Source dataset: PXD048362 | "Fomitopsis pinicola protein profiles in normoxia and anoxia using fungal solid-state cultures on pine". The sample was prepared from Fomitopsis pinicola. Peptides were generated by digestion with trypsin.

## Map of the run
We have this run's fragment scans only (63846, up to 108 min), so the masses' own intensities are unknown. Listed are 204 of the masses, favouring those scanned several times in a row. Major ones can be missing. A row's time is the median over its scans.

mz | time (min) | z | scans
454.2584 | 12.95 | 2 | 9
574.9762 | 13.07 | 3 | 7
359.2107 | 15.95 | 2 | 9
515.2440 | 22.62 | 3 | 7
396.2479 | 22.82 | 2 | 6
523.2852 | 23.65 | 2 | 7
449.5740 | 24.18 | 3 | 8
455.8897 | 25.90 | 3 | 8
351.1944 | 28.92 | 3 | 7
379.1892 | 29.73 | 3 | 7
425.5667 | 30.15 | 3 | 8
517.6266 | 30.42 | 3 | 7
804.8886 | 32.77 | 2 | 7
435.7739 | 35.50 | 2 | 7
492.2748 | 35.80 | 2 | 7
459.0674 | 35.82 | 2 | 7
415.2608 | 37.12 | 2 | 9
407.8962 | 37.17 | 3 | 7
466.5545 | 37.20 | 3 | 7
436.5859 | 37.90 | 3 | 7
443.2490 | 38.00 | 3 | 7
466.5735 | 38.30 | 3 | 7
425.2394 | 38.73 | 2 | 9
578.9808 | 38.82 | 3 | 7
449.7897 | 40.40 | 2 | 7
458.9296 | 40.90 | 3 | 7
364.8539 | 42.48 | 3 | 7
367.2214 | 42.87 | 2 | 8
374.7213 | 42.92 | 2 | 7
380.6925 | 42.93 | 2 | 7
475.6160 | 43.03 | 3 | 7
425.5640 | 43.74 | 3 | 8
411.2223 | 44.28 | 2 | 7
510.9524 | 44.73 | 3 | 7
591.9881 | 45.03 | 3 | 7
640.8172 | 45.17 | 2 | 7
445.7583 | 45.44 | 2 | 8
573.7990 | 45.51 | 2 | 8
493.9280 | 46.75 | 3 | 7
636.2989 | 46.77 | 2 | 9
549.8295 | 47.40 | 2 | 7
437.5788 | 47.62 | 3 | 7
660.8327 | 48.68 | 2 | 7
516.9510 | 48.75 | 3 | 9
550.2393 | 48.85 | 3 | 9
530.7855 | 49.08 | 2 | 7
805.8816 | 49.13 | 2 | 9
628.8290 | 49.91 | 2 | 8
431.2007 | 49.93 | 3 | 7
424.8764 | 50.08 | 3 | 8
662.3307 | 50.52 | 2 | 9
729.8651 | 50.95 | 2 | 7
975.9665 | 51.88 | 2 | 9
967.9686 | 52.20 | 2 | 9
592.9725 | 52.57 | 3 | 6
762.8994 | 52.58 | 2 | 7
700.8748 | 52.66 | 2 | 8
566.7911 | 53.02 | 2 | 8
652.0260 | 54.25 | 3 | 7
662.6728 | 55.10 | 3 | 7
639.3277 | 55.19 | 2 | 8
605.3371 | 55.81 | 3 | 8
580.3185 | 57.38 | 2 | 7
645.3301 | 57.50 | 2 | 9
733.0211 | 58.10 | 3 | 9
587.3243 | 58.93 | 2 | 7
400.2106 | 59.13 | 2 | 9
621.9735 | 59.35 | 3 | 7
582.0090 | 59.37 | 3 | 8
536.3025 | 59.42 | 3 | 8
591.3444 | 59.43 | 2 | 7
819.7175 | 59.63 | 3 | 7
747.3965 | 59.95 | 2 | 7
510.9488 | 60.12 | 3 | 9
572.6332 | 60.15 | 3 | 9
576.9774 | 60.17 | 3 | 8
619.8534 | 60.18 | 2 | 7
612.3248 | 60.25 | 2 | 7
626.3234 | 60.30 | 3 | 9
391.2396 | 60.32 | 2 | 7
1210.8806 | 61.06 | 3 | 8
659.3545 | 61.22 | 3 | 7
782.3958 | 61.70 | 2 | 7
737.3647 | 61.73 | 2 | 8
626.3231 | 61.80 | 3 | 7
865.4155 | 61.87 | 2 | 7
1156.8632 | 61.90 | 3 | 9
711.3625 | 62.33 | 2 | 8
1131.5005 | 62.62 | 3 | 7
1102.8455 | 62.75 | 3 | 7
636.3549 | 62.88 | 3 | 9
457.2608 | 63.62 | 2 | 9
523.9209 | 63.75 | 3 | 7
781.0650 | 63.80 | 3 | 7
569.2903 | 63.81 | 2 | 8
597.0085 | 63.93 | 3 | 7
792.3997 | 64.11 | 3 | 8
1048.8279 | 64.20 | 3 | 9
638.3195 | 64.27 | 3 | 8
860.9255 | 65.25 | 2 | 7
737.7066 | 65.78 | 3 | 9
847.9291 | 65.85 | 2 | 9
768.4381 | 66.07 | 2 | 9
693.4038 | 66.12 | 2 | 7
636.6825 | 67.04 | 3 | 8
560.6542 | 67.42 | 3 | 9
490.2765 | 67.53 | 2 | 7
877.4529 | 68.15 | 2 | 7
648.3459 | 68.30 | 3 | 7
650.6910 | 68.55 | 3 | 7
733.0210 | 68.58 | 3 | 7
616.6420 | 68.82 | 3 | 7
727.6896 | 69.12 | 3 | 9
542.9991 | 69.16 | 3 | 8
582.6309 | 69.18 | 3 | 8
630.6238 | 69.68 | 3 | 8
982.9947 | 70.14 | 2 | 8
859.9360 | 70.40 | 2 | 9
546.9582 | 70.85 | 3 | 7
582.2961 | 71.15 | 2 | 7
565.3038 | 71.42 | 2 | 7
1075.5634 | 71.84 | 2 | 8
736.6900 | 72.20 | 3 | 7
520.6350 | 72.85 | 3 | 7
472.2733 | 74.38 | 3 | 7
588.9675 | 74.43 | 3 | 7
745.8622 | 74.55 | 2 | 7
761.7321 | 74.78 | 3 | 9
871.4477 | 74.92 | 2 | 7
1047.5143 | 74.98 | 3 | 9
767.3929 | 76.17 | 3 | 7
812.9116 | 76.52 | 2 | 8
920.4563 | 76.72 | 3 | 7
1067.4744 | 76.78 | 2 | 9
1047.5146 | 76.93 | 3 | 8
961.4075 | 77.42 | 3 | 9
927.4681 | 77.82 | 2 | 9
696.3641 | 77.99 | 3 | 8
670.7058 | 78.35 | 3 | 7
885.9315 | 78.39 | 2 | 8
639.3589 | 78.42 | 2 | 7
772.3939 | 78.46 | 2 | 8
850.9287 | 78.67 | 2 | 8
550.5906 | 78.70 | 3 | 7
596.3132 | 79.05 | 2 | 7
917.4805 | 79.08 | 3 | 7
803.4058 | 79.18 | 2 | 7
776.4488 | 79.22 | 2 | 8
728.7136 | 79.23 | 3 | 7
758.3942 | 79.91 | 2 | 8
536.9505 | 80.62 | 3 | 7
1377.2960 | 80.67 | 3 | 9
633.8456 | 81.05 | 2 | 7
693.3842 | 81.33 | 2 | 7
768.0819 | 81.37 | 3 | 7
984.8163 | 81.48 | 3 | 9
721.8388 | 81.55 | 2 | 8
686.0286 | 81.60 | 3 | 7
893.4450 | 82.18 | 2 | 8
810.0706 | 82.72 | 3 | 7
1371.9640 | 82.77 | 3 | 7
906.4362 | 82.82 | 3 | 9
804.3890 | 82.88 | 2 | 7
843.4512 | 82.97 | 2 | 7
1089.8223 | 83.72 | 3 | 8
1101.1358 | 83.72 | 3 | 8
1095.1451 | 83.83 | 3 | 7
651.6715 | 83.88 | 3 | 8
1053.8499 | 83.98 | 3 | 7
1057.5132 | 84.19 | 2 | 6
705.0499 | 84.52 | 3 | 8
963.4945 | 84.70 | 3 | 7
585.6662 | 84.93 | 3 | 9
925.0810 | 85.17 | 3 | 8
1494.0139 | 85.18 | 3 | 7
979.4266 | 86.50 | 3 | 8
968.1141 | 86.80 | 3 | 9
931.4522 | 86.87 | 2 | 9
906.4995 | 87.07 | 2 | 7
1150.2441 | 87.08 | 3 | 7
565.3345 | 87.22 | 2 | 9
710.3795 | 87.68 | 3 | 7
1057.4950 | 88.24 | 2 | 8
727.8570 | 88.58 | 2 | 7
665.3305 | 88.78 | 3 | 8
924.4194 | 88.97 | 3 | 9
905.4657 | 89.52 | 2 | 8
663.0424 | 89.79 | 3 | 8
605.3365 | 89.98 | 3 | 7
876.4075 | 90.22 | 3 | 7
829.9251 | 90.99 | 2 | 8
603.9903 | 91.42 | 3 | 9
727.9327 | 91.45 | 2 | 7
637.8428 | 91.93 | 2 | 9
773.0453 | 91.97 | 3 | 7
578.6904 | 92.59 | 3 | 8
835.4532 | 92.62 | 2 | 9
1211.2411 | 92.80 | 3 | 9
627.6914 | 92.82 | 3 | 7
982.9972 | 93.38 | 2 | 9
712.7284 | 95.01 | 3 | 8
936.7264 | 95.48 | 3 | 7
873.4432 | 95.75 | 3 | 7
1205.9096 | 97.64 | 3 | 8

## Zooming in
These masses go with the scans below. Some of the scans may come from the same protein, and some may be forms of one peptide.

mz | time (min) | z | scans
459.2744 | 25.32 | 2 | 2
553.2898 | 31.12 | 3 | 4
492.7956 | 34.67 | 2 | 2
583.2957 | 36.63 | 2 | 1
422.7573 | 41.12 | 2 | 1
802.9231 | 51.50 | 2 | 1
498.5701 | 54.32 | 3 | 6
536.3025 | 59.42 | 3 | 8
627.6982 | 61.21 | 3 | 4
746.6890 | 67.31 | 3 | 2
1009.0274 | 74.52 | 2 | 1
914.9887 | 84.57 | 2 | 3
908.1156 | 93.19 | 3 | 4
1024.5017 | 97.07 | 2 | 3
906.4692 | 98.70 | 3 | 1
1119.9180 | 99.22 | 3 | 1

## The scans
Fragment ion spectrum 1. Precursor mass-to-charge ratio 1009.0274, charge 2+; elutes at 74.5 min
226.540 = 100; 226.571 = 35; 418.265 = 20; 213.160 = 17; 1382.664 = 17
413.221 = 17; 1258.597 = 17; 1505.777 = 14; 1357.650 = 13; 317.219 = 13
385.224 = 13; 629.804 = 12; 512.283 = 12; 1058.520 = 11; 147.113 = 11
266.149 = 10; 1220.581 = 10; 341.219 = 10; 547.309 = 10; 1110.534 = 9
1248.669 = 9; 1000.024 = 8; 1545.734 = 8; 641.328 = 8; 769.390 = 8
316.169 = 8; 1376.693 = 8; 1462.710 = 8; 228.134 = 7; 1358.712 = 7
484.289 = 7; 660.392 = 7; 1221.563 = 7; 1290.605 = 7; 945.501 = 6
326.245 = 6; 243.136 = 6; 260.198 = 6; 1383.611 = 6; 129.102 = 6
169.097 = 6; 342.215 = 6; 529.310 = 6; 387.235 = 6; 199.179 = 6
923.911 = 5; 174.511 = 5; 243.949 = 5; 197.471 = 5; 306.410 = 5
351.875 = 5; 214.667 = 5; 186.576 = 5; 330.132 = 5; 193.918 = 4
Candidate peptides:
1. PPAFVEQSTTAEVLETGIK	0.99
Protein: ATP synthase subunit beta (FOMPIDRAFT_159522, S8FSB8, Fomitopsis schrenkii)
Fragment matches: 418.265 y4, 413.221 b4, 1258.597 b12, 1505.777 y14, 1357.650 b13, 317.219 y3, 385.224 a4, 512.283 b5, 1058.520 b10, 147.113 y1, 266.149 b3, 547.309 y5, 1248.669 y12, 1000.024 precursor-H2O²⁺, 641.328 b6, 769.390 b7, 1358.712 y13-H2O, 484.289 a5, 660.392 y6, 260.198 y2, 129.102 y1-H2O

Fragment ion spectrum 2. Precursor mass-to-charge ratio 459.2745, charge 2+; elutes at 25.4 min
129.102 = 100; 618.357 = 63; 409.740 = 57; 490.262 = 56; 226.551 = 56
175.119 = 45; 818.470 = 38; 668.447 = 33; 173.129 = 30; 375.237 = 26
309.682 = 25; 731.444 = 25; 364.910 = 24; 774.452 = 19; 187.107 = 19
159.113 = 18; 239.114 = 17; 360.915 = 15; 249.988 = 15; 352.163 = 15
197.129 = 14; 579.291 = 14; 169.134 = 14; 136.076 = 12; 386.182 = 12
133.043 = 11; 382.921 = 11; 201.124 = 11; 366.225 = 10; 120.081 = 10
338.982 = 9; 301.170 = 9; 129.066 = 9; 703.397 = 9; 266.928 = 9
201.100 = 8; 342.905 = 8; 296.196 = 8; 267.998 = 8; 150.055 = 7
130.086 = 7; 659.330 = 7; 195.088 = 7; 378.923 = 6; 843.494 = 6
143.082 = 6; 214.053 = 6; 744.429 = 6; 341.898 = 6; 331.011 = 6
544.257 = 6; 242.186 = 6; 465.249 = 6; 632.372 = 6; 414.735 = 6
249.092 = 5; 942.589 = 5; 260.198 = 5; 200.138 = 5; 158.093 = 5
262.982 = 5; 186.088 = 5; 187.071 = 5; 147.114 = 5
Candidate peptides:
1. VSLKDTVR	0.99
Protein: ATP synthase subunit beta (FOMPIDRAFT_159522, S8FSB8, Fomitopsis schrenkii)
Fragment matches: 618.357 y5, 409.740 y7²⁺, 490.262 y4, 175.119 y1, 818.470 y7, 375.237 y3, 309.682 y5²⁺, 731.444 y6, 187.107 b2, 159.113 a2, 366.225 y6²⁺, 301.170 y5-NH3²⁺, 158.093 y1-NH3

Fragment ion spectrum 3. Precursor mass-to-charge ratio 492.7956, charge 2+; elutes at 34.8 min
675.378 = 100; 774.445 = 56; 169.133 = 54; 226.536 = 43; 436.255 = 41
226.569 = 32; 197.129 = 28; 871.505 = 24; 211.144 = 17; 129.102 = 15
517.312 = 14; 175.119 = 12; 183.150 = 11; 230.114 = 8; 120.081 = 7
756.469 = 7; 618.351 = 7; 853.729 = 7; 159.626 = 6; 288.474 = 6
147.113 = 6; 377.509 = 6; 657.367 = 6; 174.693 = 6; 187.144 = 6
Candidate peptides:
1. IPVGTATLGR	0.99
Protein: ATP synthase subunit beta (FOMPIDRAFT_159522, S8FSB8, Fomitopsis schrenkii)
Fragment matches: 675.378 y7, 774.445 y8, 169.133 internal PV-CO, 436.255 y9²⁺, 197.129 internal PV, 871.505 y9, 211.144 b2, 517.312 y5, 175.119 y1, 183.150 a2, 230.114 internal GTA, 618.351 y6, 657.367 y7-H2O

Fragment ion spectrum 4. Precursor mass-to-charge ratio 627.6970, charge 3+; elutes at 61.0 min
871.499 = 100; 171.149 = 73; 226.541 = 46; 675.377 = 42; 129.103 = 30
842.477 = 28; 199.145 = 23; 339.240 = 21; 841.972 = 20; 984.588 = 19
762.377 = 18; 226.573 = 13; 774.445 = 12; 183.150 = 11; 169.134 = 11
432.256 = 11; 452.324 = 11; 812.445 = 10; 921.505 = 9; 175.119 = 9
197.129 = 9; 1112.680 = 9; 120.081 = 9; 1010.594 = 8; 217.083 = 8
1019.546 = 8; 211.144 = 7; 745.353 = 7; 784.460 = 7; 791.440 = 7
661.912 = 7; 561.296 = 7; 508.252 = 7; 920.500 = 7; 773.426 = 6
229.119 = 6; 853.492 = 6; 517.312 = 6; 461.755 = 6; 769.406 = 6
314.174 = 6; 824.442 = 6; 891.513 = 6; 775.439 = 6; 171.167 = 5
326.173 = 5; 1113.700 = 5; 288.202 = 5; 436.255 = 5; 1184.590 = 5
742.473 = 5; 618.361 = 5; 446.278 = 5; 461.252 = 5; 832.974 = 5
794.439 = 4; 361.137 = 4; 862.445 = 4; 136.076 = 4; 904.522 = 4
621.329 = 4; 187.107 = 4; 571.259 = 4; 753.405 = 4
Against scan 3, this peptide measures about 896.49 Da heavier. Recurring here: scan 3's y1, y5, y6, y7, y8, y9 and y9²⁺.
Candidate peptides:
1. VVDTGSPIKIPVGTATLGR	0.99
Protein: ATP synthase subunit beta (FOMPIDRAFT_159522, S8FSB8, Fomitopsis schrenkii)
Fragment matches: 871.499 y9, 171.149 a2, 675.377 y7, 842.477 y17²⁺+i, 199.145 b2, 339.240 internal PIK, 841.972 y17²⁺, 984.588 y10, 774.445 y8, 183.150 internal PI-CO, 169.134 internal PV-CO, 452.324 internal PIKI, 175.119 y1, 197.129 internal PV, 1112.680 y11, 1010.594 b10, 217.083 internal DT, 211.144 internal PI, 784.460 y16²⁺, 661.912 y13²⁺, 853.492 y9-H2O, 517.312 y5, 769.406 b8, 314.174 b3, 891.513 y18²⁺, 436.255 y9²⁺, 618.361 y6, 446.278 y4, 832.974 y17-H2O²⁺, 361.137 internal DTGS

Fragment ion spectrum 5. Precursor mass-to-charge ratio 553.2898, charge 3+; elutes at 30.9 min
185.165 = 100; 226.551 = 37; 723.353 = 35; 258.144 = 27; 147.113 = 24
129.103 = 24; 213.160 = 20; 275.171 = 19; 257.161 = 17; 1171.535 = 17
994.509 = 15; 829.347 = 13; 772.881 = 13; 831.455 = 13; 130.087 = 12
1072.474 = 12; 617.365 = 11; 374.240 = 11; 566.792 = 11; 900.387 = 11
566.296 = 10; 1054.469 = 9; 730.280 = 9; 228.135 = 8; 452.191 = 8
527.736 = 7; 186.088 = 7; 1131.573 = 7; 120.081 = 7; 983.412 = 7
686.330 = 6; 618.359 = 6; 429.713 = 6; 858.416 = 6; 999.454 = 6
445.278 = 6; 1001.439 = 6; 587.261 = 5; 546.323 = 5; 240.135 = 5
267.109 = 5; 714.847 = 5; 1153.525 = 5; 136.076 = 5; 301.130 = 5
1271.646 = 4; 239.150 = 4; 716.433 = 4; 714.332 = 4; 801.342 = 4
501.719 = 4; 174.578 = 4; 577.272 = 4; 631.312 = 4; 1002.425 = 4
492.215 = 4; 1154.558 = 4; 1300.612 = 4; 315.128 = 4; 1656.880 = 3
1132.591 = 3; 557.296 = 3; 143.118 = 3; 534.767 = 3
Candidate peptides:
1. IVGQEHYDVATAVQK	0.99
Protein: ATP synthase subunit beta (FOMPIDRAFT_159522, S8FSB8, Fomitopsis schrenkii)
Fragment matches: 185.165 a2, 723.353 y13²⁺, 258.144 y2-NH3, 147.113 y1, 129.103 y1-H2O, 213.160 b2, 275.171 y2, 257.161 y2-H2O, 994.509 y9, 772.881 y14²⁺, 831.455 y8, 130.087 y1-NH3, 617.365 y6, 374.240 y3, 566.792 y10²⁺+i, 566.296 y10²⁺, 228.135 internal VQ, 452.191 internal GQEH, 186.088 internal GQ, 1131.573 y10, 686.330 y12-NH3²⁺, 445.278 y4, 546.323 y5, 267.109 internal EH, 714.847 y13-NH3²⁺, 136.076 imm Y, 301.130 internal HY, 716.433 y7, 315.128 internal GQE, 557.296 y10-H2O²⁺

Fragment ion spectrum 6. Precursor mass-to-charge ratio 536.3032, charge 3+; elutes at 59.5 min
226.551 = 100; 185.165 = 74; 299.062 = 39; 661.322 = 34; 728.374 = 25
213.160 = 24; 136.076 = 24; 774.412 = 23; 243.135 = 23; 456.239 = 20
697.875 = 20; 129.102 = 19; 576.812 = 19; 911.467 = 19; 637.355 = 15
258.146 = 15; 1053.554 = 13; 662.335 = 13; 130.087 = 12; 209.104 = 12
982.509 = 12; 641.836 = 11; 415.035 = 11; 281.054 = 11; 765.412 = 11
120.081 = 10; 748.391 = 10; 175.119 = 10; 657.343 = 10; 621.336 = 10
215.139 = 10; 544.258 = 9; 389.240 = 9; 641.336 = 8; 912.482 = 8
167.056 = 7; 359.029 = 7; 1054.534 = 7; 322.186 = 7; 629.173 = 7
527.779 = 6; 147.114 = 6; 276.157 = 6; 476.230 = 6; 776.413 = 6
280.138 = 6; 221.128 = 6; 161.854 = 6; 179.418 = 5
Candidate peptides:
1. LVLEVAAHLGENSVR	0.99
Protein: ATP synthase subunit beta (FOMPIDRAFT_159522, S8FSB8, Fomitopsis schrenkii)
Fragment matches: 185.165 a2, 661.322 y6, 213.160 b2, 774.412 y7, 456.239 y8²⁺, 697.875 y13²⁺, 576.812 y11²⁺, 911.467 y8, 1053.554 y10, 982.509 y9, 641.836 y12²⁺+i, 175.119 y1, 641.336 y12²⁺, 322.186 internal AHL
Probable second peptide in the scan: YTAHALALQTFIEK, charge 3, m/z 535.96; its peaks: 147.114 y1, 276.157 y2, 389.240 y3, 637.355 y5, 728.374 b7, 765.412 y6

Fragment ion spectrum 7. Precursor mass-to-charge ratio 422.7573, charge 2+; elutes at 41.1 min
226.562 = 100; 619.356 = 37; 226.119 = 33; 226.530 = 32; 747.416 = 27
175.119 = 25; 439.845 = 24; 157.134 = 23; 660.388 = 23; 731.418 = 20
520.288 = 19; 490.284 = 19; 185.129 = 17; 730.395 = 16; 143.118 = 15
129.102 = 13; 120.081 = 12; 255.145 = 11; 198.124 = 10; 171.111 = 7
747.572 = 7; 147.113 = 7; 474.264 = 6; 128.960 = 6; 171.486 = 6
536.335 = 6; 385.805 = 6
Candidate peptides:
1. LAAVMLAR	0.95
Protein: NAD-binding protein (FOMPIDRAFT_53559, S8EBS4, Fomitopsis schrenkii)
Fragment matches: 175.119 y1, 157.134 a2, 660.388 y6, 731.418 y7, 490.284 y4, 185.129 b2

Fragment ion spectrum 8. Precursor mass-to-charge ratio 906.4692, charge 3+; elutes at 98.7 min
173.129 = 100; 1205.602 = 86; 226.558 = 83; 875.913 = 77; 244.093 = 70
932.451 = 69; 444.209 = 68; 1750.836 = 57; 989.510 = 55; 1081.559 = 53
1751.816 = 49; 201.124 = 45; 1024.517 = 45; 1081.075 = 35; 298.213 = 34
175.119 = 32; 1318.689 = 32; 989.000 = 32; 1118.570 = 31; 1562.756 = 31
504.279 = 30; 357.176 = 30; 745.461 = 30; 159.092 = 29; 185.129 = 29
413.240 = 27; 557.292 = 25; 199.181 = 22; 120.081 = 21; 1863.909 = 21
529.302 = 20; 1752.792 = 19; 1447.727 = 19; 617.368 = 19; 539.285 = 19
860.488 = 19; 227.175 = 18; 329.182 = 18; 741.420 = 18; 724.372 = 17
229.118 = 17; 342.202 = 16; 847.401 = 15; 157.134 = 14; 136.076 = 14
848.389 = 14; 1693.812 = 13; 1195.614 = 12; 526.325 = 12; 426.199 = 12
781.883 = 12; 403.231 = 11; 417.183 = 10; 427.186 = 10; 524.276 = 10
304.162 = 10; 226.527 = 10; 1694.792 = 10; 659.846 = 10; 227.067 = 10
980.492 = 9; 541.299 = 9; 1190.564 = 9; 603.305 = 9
Candidate peptides:
1. SLQDIIAILGMDELSEEDKLTVER	0.99
Protein: ATP synthase subunit beta (FOMPIDRAFT_159522, S8FSB8, Fomitopsis schrenkii)
Fragment matches: 173.129 a2, 1205.602 y10, 875.913 y15²⁺, 244.093 internal QD, 932.451 y16²⁺, 444.209 b4, 1750.836 y15, 989.510 y17²⁺+i, 201.124 b2, 1024.517 y18²⁺, 298.213 internal IIA, 175.119 y1, 1318.689 y11, 989.000 y17²⁺, 1118.570 y9, 1562.756 y13, 504.279 y4, 357.176 internal LQD, 745.461 y6, 185.129 internal IA, 413.240 internal DIIA, 557.292 b5, 199.181 internal II-CO, 1863.909 y16, 529.302 a5, 1447.727 y12, 617.368 y5, 539.285 b5-H2O, 860.488 y7, 227.175 internal II, 329.182 b3, 741.420 b7, 724.372 y12²⁺, 229.118 internal DI, 342.202 internal DII, 847.401 y14²⁺, 157.134 internal IA-CO, 1693.812 y14, 426.199 b4-H2O, 781.883 y13²⁺, 403.231 y3, 417.183 internal LGMD, 427.186 b4-NH3, 304.162 y2, 659.846 y11²⁺, 980.492 y17-NH3²⁺, 603.305 y10²⁺

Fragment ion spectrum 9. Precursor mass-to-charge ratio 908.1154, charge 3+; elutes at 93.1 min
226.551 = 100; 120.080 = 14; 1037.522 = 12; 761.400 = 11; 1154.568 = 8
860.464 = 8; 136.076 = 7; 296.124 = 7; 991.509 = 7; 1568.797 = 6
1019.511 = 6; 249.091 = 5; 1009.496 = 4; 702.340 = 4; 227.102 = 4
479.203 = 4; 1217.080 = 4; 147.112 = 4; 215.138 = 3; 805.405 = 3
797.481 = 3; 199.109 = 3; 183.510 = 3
Candidate peptides:
1. EILSGAHDTLPESAFYMVGTIEDVK	0.90
Protein: ATP synthase subunit beta (FOMPIDRAFT_159522, S8FSB8, Fomitopsis schrenkii)
Fragment matches: 120.080 imm F, 1037.522 b10, 761.400 y7, 1154.568 y10, 860.464 y8, 136.076 imm Y, 991.509 y9, 1019.511 b10-H2O, 702.340 b14-H2O²⁺, 147.112 y1, 215.138 a2

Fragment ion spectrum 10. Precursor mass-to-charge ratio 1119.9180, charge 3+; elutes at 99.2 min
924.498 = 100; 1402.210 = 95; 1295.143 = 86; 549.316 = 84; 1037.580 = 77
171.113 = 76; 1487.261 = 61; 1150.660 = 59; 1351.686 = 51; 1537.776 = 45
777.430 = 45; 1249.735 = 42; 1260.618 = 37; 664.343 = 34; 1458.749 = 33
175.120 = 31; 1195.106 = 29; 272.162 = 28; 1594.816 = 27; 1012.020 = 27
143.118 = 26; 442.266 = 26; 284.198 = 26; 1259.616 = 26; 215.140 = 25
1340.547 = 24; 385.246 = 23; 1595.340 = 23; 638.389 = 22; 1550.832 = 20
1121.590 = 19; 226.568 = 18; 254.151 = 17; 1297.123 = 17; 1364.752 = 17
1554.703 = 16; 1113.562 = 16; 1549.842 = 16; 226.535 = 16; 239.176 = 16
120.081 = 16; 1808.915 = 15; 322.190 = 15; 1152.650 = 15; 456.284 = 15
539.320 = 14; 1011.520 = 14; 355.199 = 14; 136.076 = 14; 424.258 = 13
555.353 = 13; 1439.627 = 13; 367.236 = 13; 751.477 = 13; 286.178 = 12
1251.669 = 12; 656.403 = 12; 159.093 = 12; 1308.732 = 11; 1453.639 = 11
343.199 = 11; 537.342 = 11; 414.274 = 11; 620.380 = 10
Candidate peptides:
1. VALTGLTIAEYFRDEEGQDVLLFIDNIFR	0.99
Protein: ATP synthase subunit beta (FOMPIDRAFT_159522, S8FSB8, Fomitopsis schrenkii)
Fragment matches: 924.498 y7, 1402.210 y23²⁺, 1295.143 y21²⁺, 549.316 y4, 1037.580 y8, 171.113 b2, 1487.261 y25²⁺, 1150.660 y9, 1351.686 y22²⁺, 1537.776 y26²⁺, 777.430 y6, 1249.735 y10, 664.343 y5, 1458.749 y24²⁺, 175.120 y1, 1195.106 y19²⁺, 272.162 internal LTG, 143.118 a2, 442.266 b5, 284.198 b3, 1259.616 y20²⁺, 215.140 internal LT, 385.246 b4, 638.389 b7-H2O, 1550.832 b14, 254.151 internal LTG-H2O, 1364.752 y11, 1113.562 y18²⁺, 1549.842 y13, 120.081 imm F, 1808.915 b16, 322.190 y2, 136.076 imm Y, 424.258 b5-H2O, 555.353 b6, 367.236 b4-H2O, 751.477 b8-H2O, 286.178 internal ALT, 656.403 b7, 343.199 internal ALTG, 537.342 b6-H2O, 414.274 a5

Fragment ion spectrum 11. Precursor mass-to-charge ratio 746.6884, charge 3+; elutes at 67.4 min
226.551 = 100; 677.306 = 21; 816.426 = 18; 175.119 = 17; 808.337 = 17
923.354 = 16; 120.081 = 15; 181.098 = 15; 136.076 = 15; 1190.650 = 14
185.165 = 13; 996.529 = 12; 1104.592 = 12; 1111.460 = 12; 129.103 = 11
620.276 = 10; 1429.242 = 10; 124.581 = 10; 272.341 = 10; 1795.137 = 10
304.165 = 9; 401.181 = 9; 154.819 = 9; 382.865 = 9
Candidate peptides:
1. IPSAVGYQPTLSTDMGGMQER	0.90
Protein: ATP synthase subunit beta (FOMPIDRAFT_159522, S8FSB8, Fomitopsis schrenkii)
Fragment matches: 677.306 y6, 816.426 b8, 175.119 y1, 808.337 y7, 923.354 y8, 136.076 imm Y, 996.529 b10-H2O, 1111.460 y10, 620.276 y5, 304.165 y2

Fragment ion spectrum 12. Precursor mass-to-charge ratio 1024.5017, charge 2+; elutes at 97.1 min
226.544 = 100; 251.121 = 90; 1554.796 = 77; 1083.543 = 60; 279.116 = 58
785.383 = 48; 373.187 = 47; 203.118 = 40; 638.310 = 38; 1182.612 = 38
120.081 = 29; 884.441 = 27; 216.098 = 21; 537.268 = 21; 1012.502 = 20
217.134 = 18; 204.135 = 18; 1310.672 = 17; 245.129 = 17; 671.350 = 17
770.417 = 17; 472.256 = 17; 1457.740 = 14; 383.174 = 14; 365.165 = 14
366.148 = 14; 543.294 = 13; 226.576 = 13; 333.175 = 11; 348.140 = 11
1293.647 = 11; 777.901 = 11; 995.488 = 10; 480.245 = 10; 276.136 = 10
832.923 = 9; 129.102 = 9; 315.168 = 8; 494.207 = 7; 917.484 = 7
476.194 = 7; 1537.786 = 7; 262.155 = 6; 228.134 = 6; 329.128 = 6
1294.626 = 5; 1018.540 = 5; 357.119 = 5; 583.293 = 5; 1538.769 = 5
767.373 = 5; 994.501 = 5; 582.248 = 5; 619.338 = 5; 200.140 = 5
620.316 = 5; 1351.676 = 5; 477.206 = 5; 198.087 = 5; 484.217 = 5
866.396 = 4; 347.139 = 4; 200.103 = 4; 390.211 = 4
Candidate peptides:
1. FMSQPFQVAQVFTGFEGK	0.99
Protein: ATP synthase subunit beta (FOMPIDRAFT_159522, S8FSB8, Fomitopsis schrenkii)
Fragment matches: 251.121 a2, 1554.796 y14, 1083.543 y10, 279.116 b2, 785.383 y7, 373.187 internal QPF, 638.310 y6, 1182.612 y11, 120.081 imm F, 216.098 internal SQ, 537.268 y5, 1012.502 y9, 217.134 internal PF-CO, 204.135 y2, 1310.672 y12, 245.129 internal PF, 671.350 internal PFQVAQ, 472.256 internal PFQV, 1457.740 y13, 366.148 b3, 543.294 internal PFQVA, 333.175 y3, 348.140 b3-H2O, 1293.647 y12-NH3, 777.901 y14²⁺, 995.488 y9-NH3, 480.245 y4, 276.136 internal FQ, 832.923 y15-H2O²⁺, 129.102 y1-H2O, 315.168 y3-H2O, 494.207 b4, 476.194 b4-H2O, 228.134 internal QV, 329.128 internal MSQ-H2O, 583.293 y11-NH3²⁺, 767.373 y7-H2O, 994.501 y9-H2O, 200.140 internal QV-CO, 198.087 internal SQ-H2O, 347.139 internal MSQ, 200.103 internal AQ

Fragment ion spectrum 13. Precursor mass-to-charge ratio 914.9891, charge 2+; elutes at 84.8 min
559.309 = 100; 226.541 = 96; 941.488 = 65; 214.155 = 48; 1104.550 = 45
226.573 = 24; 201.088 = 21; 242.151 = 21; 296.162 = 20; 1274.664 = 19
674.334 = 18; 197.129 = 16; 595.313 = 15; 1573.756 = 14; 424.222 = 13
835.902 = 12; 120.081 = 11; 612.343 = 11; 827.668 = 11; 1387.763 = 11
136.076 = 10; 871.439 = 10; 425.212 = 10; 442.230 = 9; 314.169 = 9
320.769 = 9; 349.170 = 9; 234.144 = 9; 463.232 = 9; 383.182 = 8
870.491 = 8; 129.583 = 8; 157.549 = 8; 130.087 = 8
Candidate peptides:
1. QIAELGIYPAVDPLDSK	0.99
Protein: ATP synthase subunit beta (FOMPIDRAFT_159522, S8FSB8, Fomitopsis schrenkii)
Fragment matches: 559.309 y5, 941.488 y9, 214.155 a2, 1104.550 y10, 201.088 internal AE, 242.151 b2, 296.162 b3-NH3, 1274.664 y12, 674.334 y6, 595.313 b6-NH3, 424.222 b4-H2O, 612.343 b6, 1387.763 y13, 136.076 imm Y, 871.439 b8-NH3, 442.230 b4, 314.169 internal IAE, 349.170 y3, 234.144 y2, 130.087 y1-NH3

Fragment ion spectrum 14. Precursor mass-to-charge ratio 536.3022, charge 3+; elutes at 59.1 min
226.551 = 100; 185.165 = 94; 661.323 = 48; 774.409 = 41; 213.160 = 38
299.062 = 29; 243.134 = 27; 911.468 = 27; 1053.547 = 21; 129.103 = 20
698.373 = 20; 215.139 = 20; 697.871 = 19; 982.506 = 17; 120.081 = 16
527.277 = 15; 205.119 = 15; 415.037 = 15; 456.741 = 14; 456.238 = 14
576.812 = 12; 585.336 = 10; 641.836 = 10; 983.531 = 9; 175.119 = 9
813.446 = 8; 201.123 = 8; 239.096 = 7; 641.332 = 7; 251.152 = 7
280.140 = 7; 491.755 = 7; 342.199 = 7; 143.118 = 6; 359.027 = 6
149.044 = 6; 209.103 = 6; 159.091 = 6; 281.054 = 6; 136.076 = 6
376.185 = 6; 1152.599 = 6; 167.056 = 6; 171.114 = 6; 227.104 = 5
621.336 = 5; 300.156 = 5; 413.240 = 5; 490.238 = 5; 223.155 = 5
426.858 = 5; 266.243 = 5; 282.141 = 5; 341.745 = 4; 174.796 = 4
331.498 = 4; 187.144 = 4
The same precursor as scan 6 and at about the same time. Recurring here: that scan's y7, y8, y8²⁺, y9, y10, y11²⁺, y12²⁺ and y13²⁺.
Candidate peptides:
1. LVLEVAAHLGENSVR	0.99
Protein: ATP synthase subunit beta (FOMPIDRAFT_159522, S8FSB8, Fomitopsis schrenkii)
Fragment matches: 185.165 a2, 661.323 y6, 774.409 y7, 213.160 b2, 243.134 internal LE, 911.468 y8, 1053.547 y10, 698.373 y13²⁺+i, 215.139 internal LE-CO, 697.871 y13²⁺, 982.506 y9, 527.277 y10²⁺, 456.741 y8²⁺+i, 456.238 y8²⁺, 576.812 y11²⁺, 641.836 y12²⁺+i, 175.119 y1, 641.332 y12²⁺, 251.152 internal HL, 280.140 internal AAH, 491.755 y9²⁺, 342.199 internal VLE, 143.118 internal VA-CO, 209.103 internal AH, 1152.599 y11, 171.114 internal VA, 300.156 internal EVA, 413.240 internal LEVA, 223.155 internal HL-CO

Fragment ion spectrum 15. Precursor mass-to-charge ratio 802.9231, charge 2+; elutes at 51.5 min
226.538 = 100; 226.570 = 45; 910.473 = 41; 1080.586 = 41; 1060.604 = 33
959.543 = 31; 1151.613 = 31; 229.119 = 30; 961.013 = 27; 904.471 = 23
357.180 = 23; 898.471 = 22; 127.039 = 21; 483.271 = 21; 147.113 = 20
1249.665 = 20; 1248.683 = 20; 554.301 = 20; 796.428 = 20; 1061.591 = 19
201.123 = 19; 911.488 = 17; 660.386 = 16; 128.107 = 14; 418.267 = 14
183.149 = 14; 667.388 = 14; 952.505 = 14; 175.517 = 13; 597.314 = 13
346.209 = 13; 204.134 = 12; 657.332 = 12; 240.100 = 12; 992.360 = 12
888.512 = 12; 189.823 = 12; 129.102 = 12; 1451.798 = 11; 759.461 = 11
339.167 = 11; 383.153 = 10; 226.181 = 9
Relative to scan 1, the neutral mass is about 412.21 Da lighter. Shared peaks include scan 1's y1, y4, y6 and y12. Moved by the same mass: scan 1's b6 to 229.119 (b2 here), b7 to 357.180 (b3 here).
Candidate peptides:
1. VEQSTTAEVLETGIK	0.99
Protein: ATP synthase subunit beta (FOMPIDRAFT_159522, S8FSB8, Fomitopsis schrenkii)
Fragment matches: 1060.604 y10, 959.543 y9, 229.119 b2, 357.180 b3, 147.113 y1, 1248.683 y12, 201.123 a2, 660.386 y6, 418.267 y4, 888.512 y8, 129.102 y1-H2O, 759.461 y7, 339.167 b3-H2O

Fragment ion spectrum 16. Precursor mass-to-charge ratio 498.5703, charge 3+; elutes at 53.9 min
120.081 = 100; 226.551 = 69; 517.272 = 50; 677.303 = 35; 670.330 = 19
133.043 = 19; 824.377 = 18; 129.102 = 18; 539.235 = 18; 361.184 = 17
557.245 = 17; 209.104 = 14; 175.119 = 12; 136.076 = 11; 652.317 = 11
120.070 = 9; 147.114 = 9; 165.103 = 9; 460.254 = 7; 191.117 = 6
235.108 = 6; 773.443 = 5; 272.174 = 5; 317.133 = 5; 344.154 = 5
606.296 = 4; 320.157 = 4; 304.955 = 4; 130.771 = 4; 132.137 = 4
Candidate peptides:
1. AHGGFSIFC(+57.02)GVGER	0.99
Protein: ATP synthase subunit beta (FOMPIDRAFT_159522, S8FSB8, Fomitopsis schrenkii)
Fragment matches: 120.081 imm F, 517.272 y5, 677.303 y6, 670.330 b7, 133.043 imm C(cam), 824.377 y7, 539.235 b6-H2O, 361.184 y3, 557.245 b6, 209.104 b2, 175.119 y1, 652.317 b7-H2O, 460.254 y4, 235.108 internal FS, 344.154 y3-NH3

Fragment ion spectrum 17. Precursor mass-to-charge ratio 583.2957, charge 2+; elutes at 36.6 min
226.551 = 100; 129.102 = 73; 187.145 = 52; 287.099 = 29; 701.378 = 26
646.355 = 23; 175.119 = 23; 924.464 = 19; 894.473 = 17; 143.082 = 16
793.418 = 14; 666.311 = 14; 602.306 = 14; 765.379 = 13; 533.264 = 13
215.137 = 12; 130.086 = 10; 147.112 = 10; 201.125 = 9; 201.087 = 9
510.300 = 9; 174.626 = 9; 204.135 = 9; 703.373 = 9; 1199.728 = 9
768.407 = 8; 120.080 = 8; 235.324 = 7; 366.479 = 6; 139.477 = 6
Candidate peptides:
1. AAETFLTQER	0.99
Protein: NAD-binding protein (FOMPIDRAFT_53559, S8EBS4, Fomitopsis schrenkii)
Fragment matches: 646.355 y5, 175.119 y1, 894.473 y7, 143.082 b2, 793.418 y6, 533.264 y4, 120.080 imm F

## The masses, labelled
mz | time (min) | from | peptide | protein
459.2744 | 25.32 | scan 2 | VSLKDTVR | ATP synthase subunit beta (S8FSB8)
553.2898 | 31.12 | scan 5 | IVGQEHYDVATAVQK | ATP synthase subunit beta (S8FSB8)
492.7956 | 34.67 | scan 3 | IPVGTATLGR | ATP synthase subunit beta (S8FSB8)
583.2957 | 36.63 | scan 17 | AAETFLTQER | NAD-binding protein (S8EBS4)
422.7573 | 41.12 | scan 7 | LAAVMLAR | NAD-binding protein (S8EBS4)
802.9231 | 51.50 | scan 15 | VEQSTTAEVLETGIK | ATP synthase subunit beta (S8FSB8)
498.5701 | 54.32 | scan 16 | AHGGFSIFC(+57.02)GVGER | ATP synthase subunit beta (S8FSB8)
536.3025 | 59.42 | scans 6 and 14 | LVLEVAAHLGENSVR | ATP synthase subunit beta (S8FSB8)
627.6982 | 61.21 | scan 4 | VVDTGSPIKIPVGTATLGR | ATP synthase subunit beta (S8FSB8)
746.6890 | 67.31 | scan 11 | IPSAVGYQPTLSTDMGGMQER | ATP synthase subunit beta (S8FSB8)
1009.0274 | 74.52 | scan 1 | PPAFVEQSTTAEVLETGIK | ATP synthase subunit beta (S8FSB8)
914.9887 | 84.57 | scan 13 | QIAELGIYPAVDPLDSK | ATP synthase subunit beta (S8FSB8)
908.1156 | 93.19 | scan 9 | EILSGAHDTLPESAFYMVGTIEDVK | ATP synthase subunit beta (S8FSB8)
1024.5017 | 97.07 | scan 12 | FMSQPFQVAQVFTGFEGK | ATP synthase subunit beta (S8FSB8)
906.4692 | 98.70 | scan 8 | SLQDIIAILGMDELSEEDKLTVER | ATP synthase subunit beta (S8FSB8)
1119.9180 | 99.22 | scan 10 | VALTGLTIAEYFRDEEGQDVLLFIDNIFR | ATP synthase subunit beta (S8FSB8)

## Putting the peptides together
- Scans 1, 2, 3, 4, 5, 6, 8, 9, 10, 11, 12, 13, 14, 15 and 16: 14 peptides of ATP synthase subunit beta (FOMPIDRAFT_159522, S8FSB8, Fomitopsis schrenkii). These scans cover residues 106-120, 136-154, 181-199, 237-250, 292-320, 335-355, 398-414, 422-436, 443-466, 473-490, 492-499 and 503-527 of its 540 residues.
- Scans 7 and 17: 2 peptides of NAD-binding protein (FOMPIDRAFT_53559, S8EBS4, Fomitopsis schrenkii). These scans cover residues 85-94 and 192-199 of its 298 residues.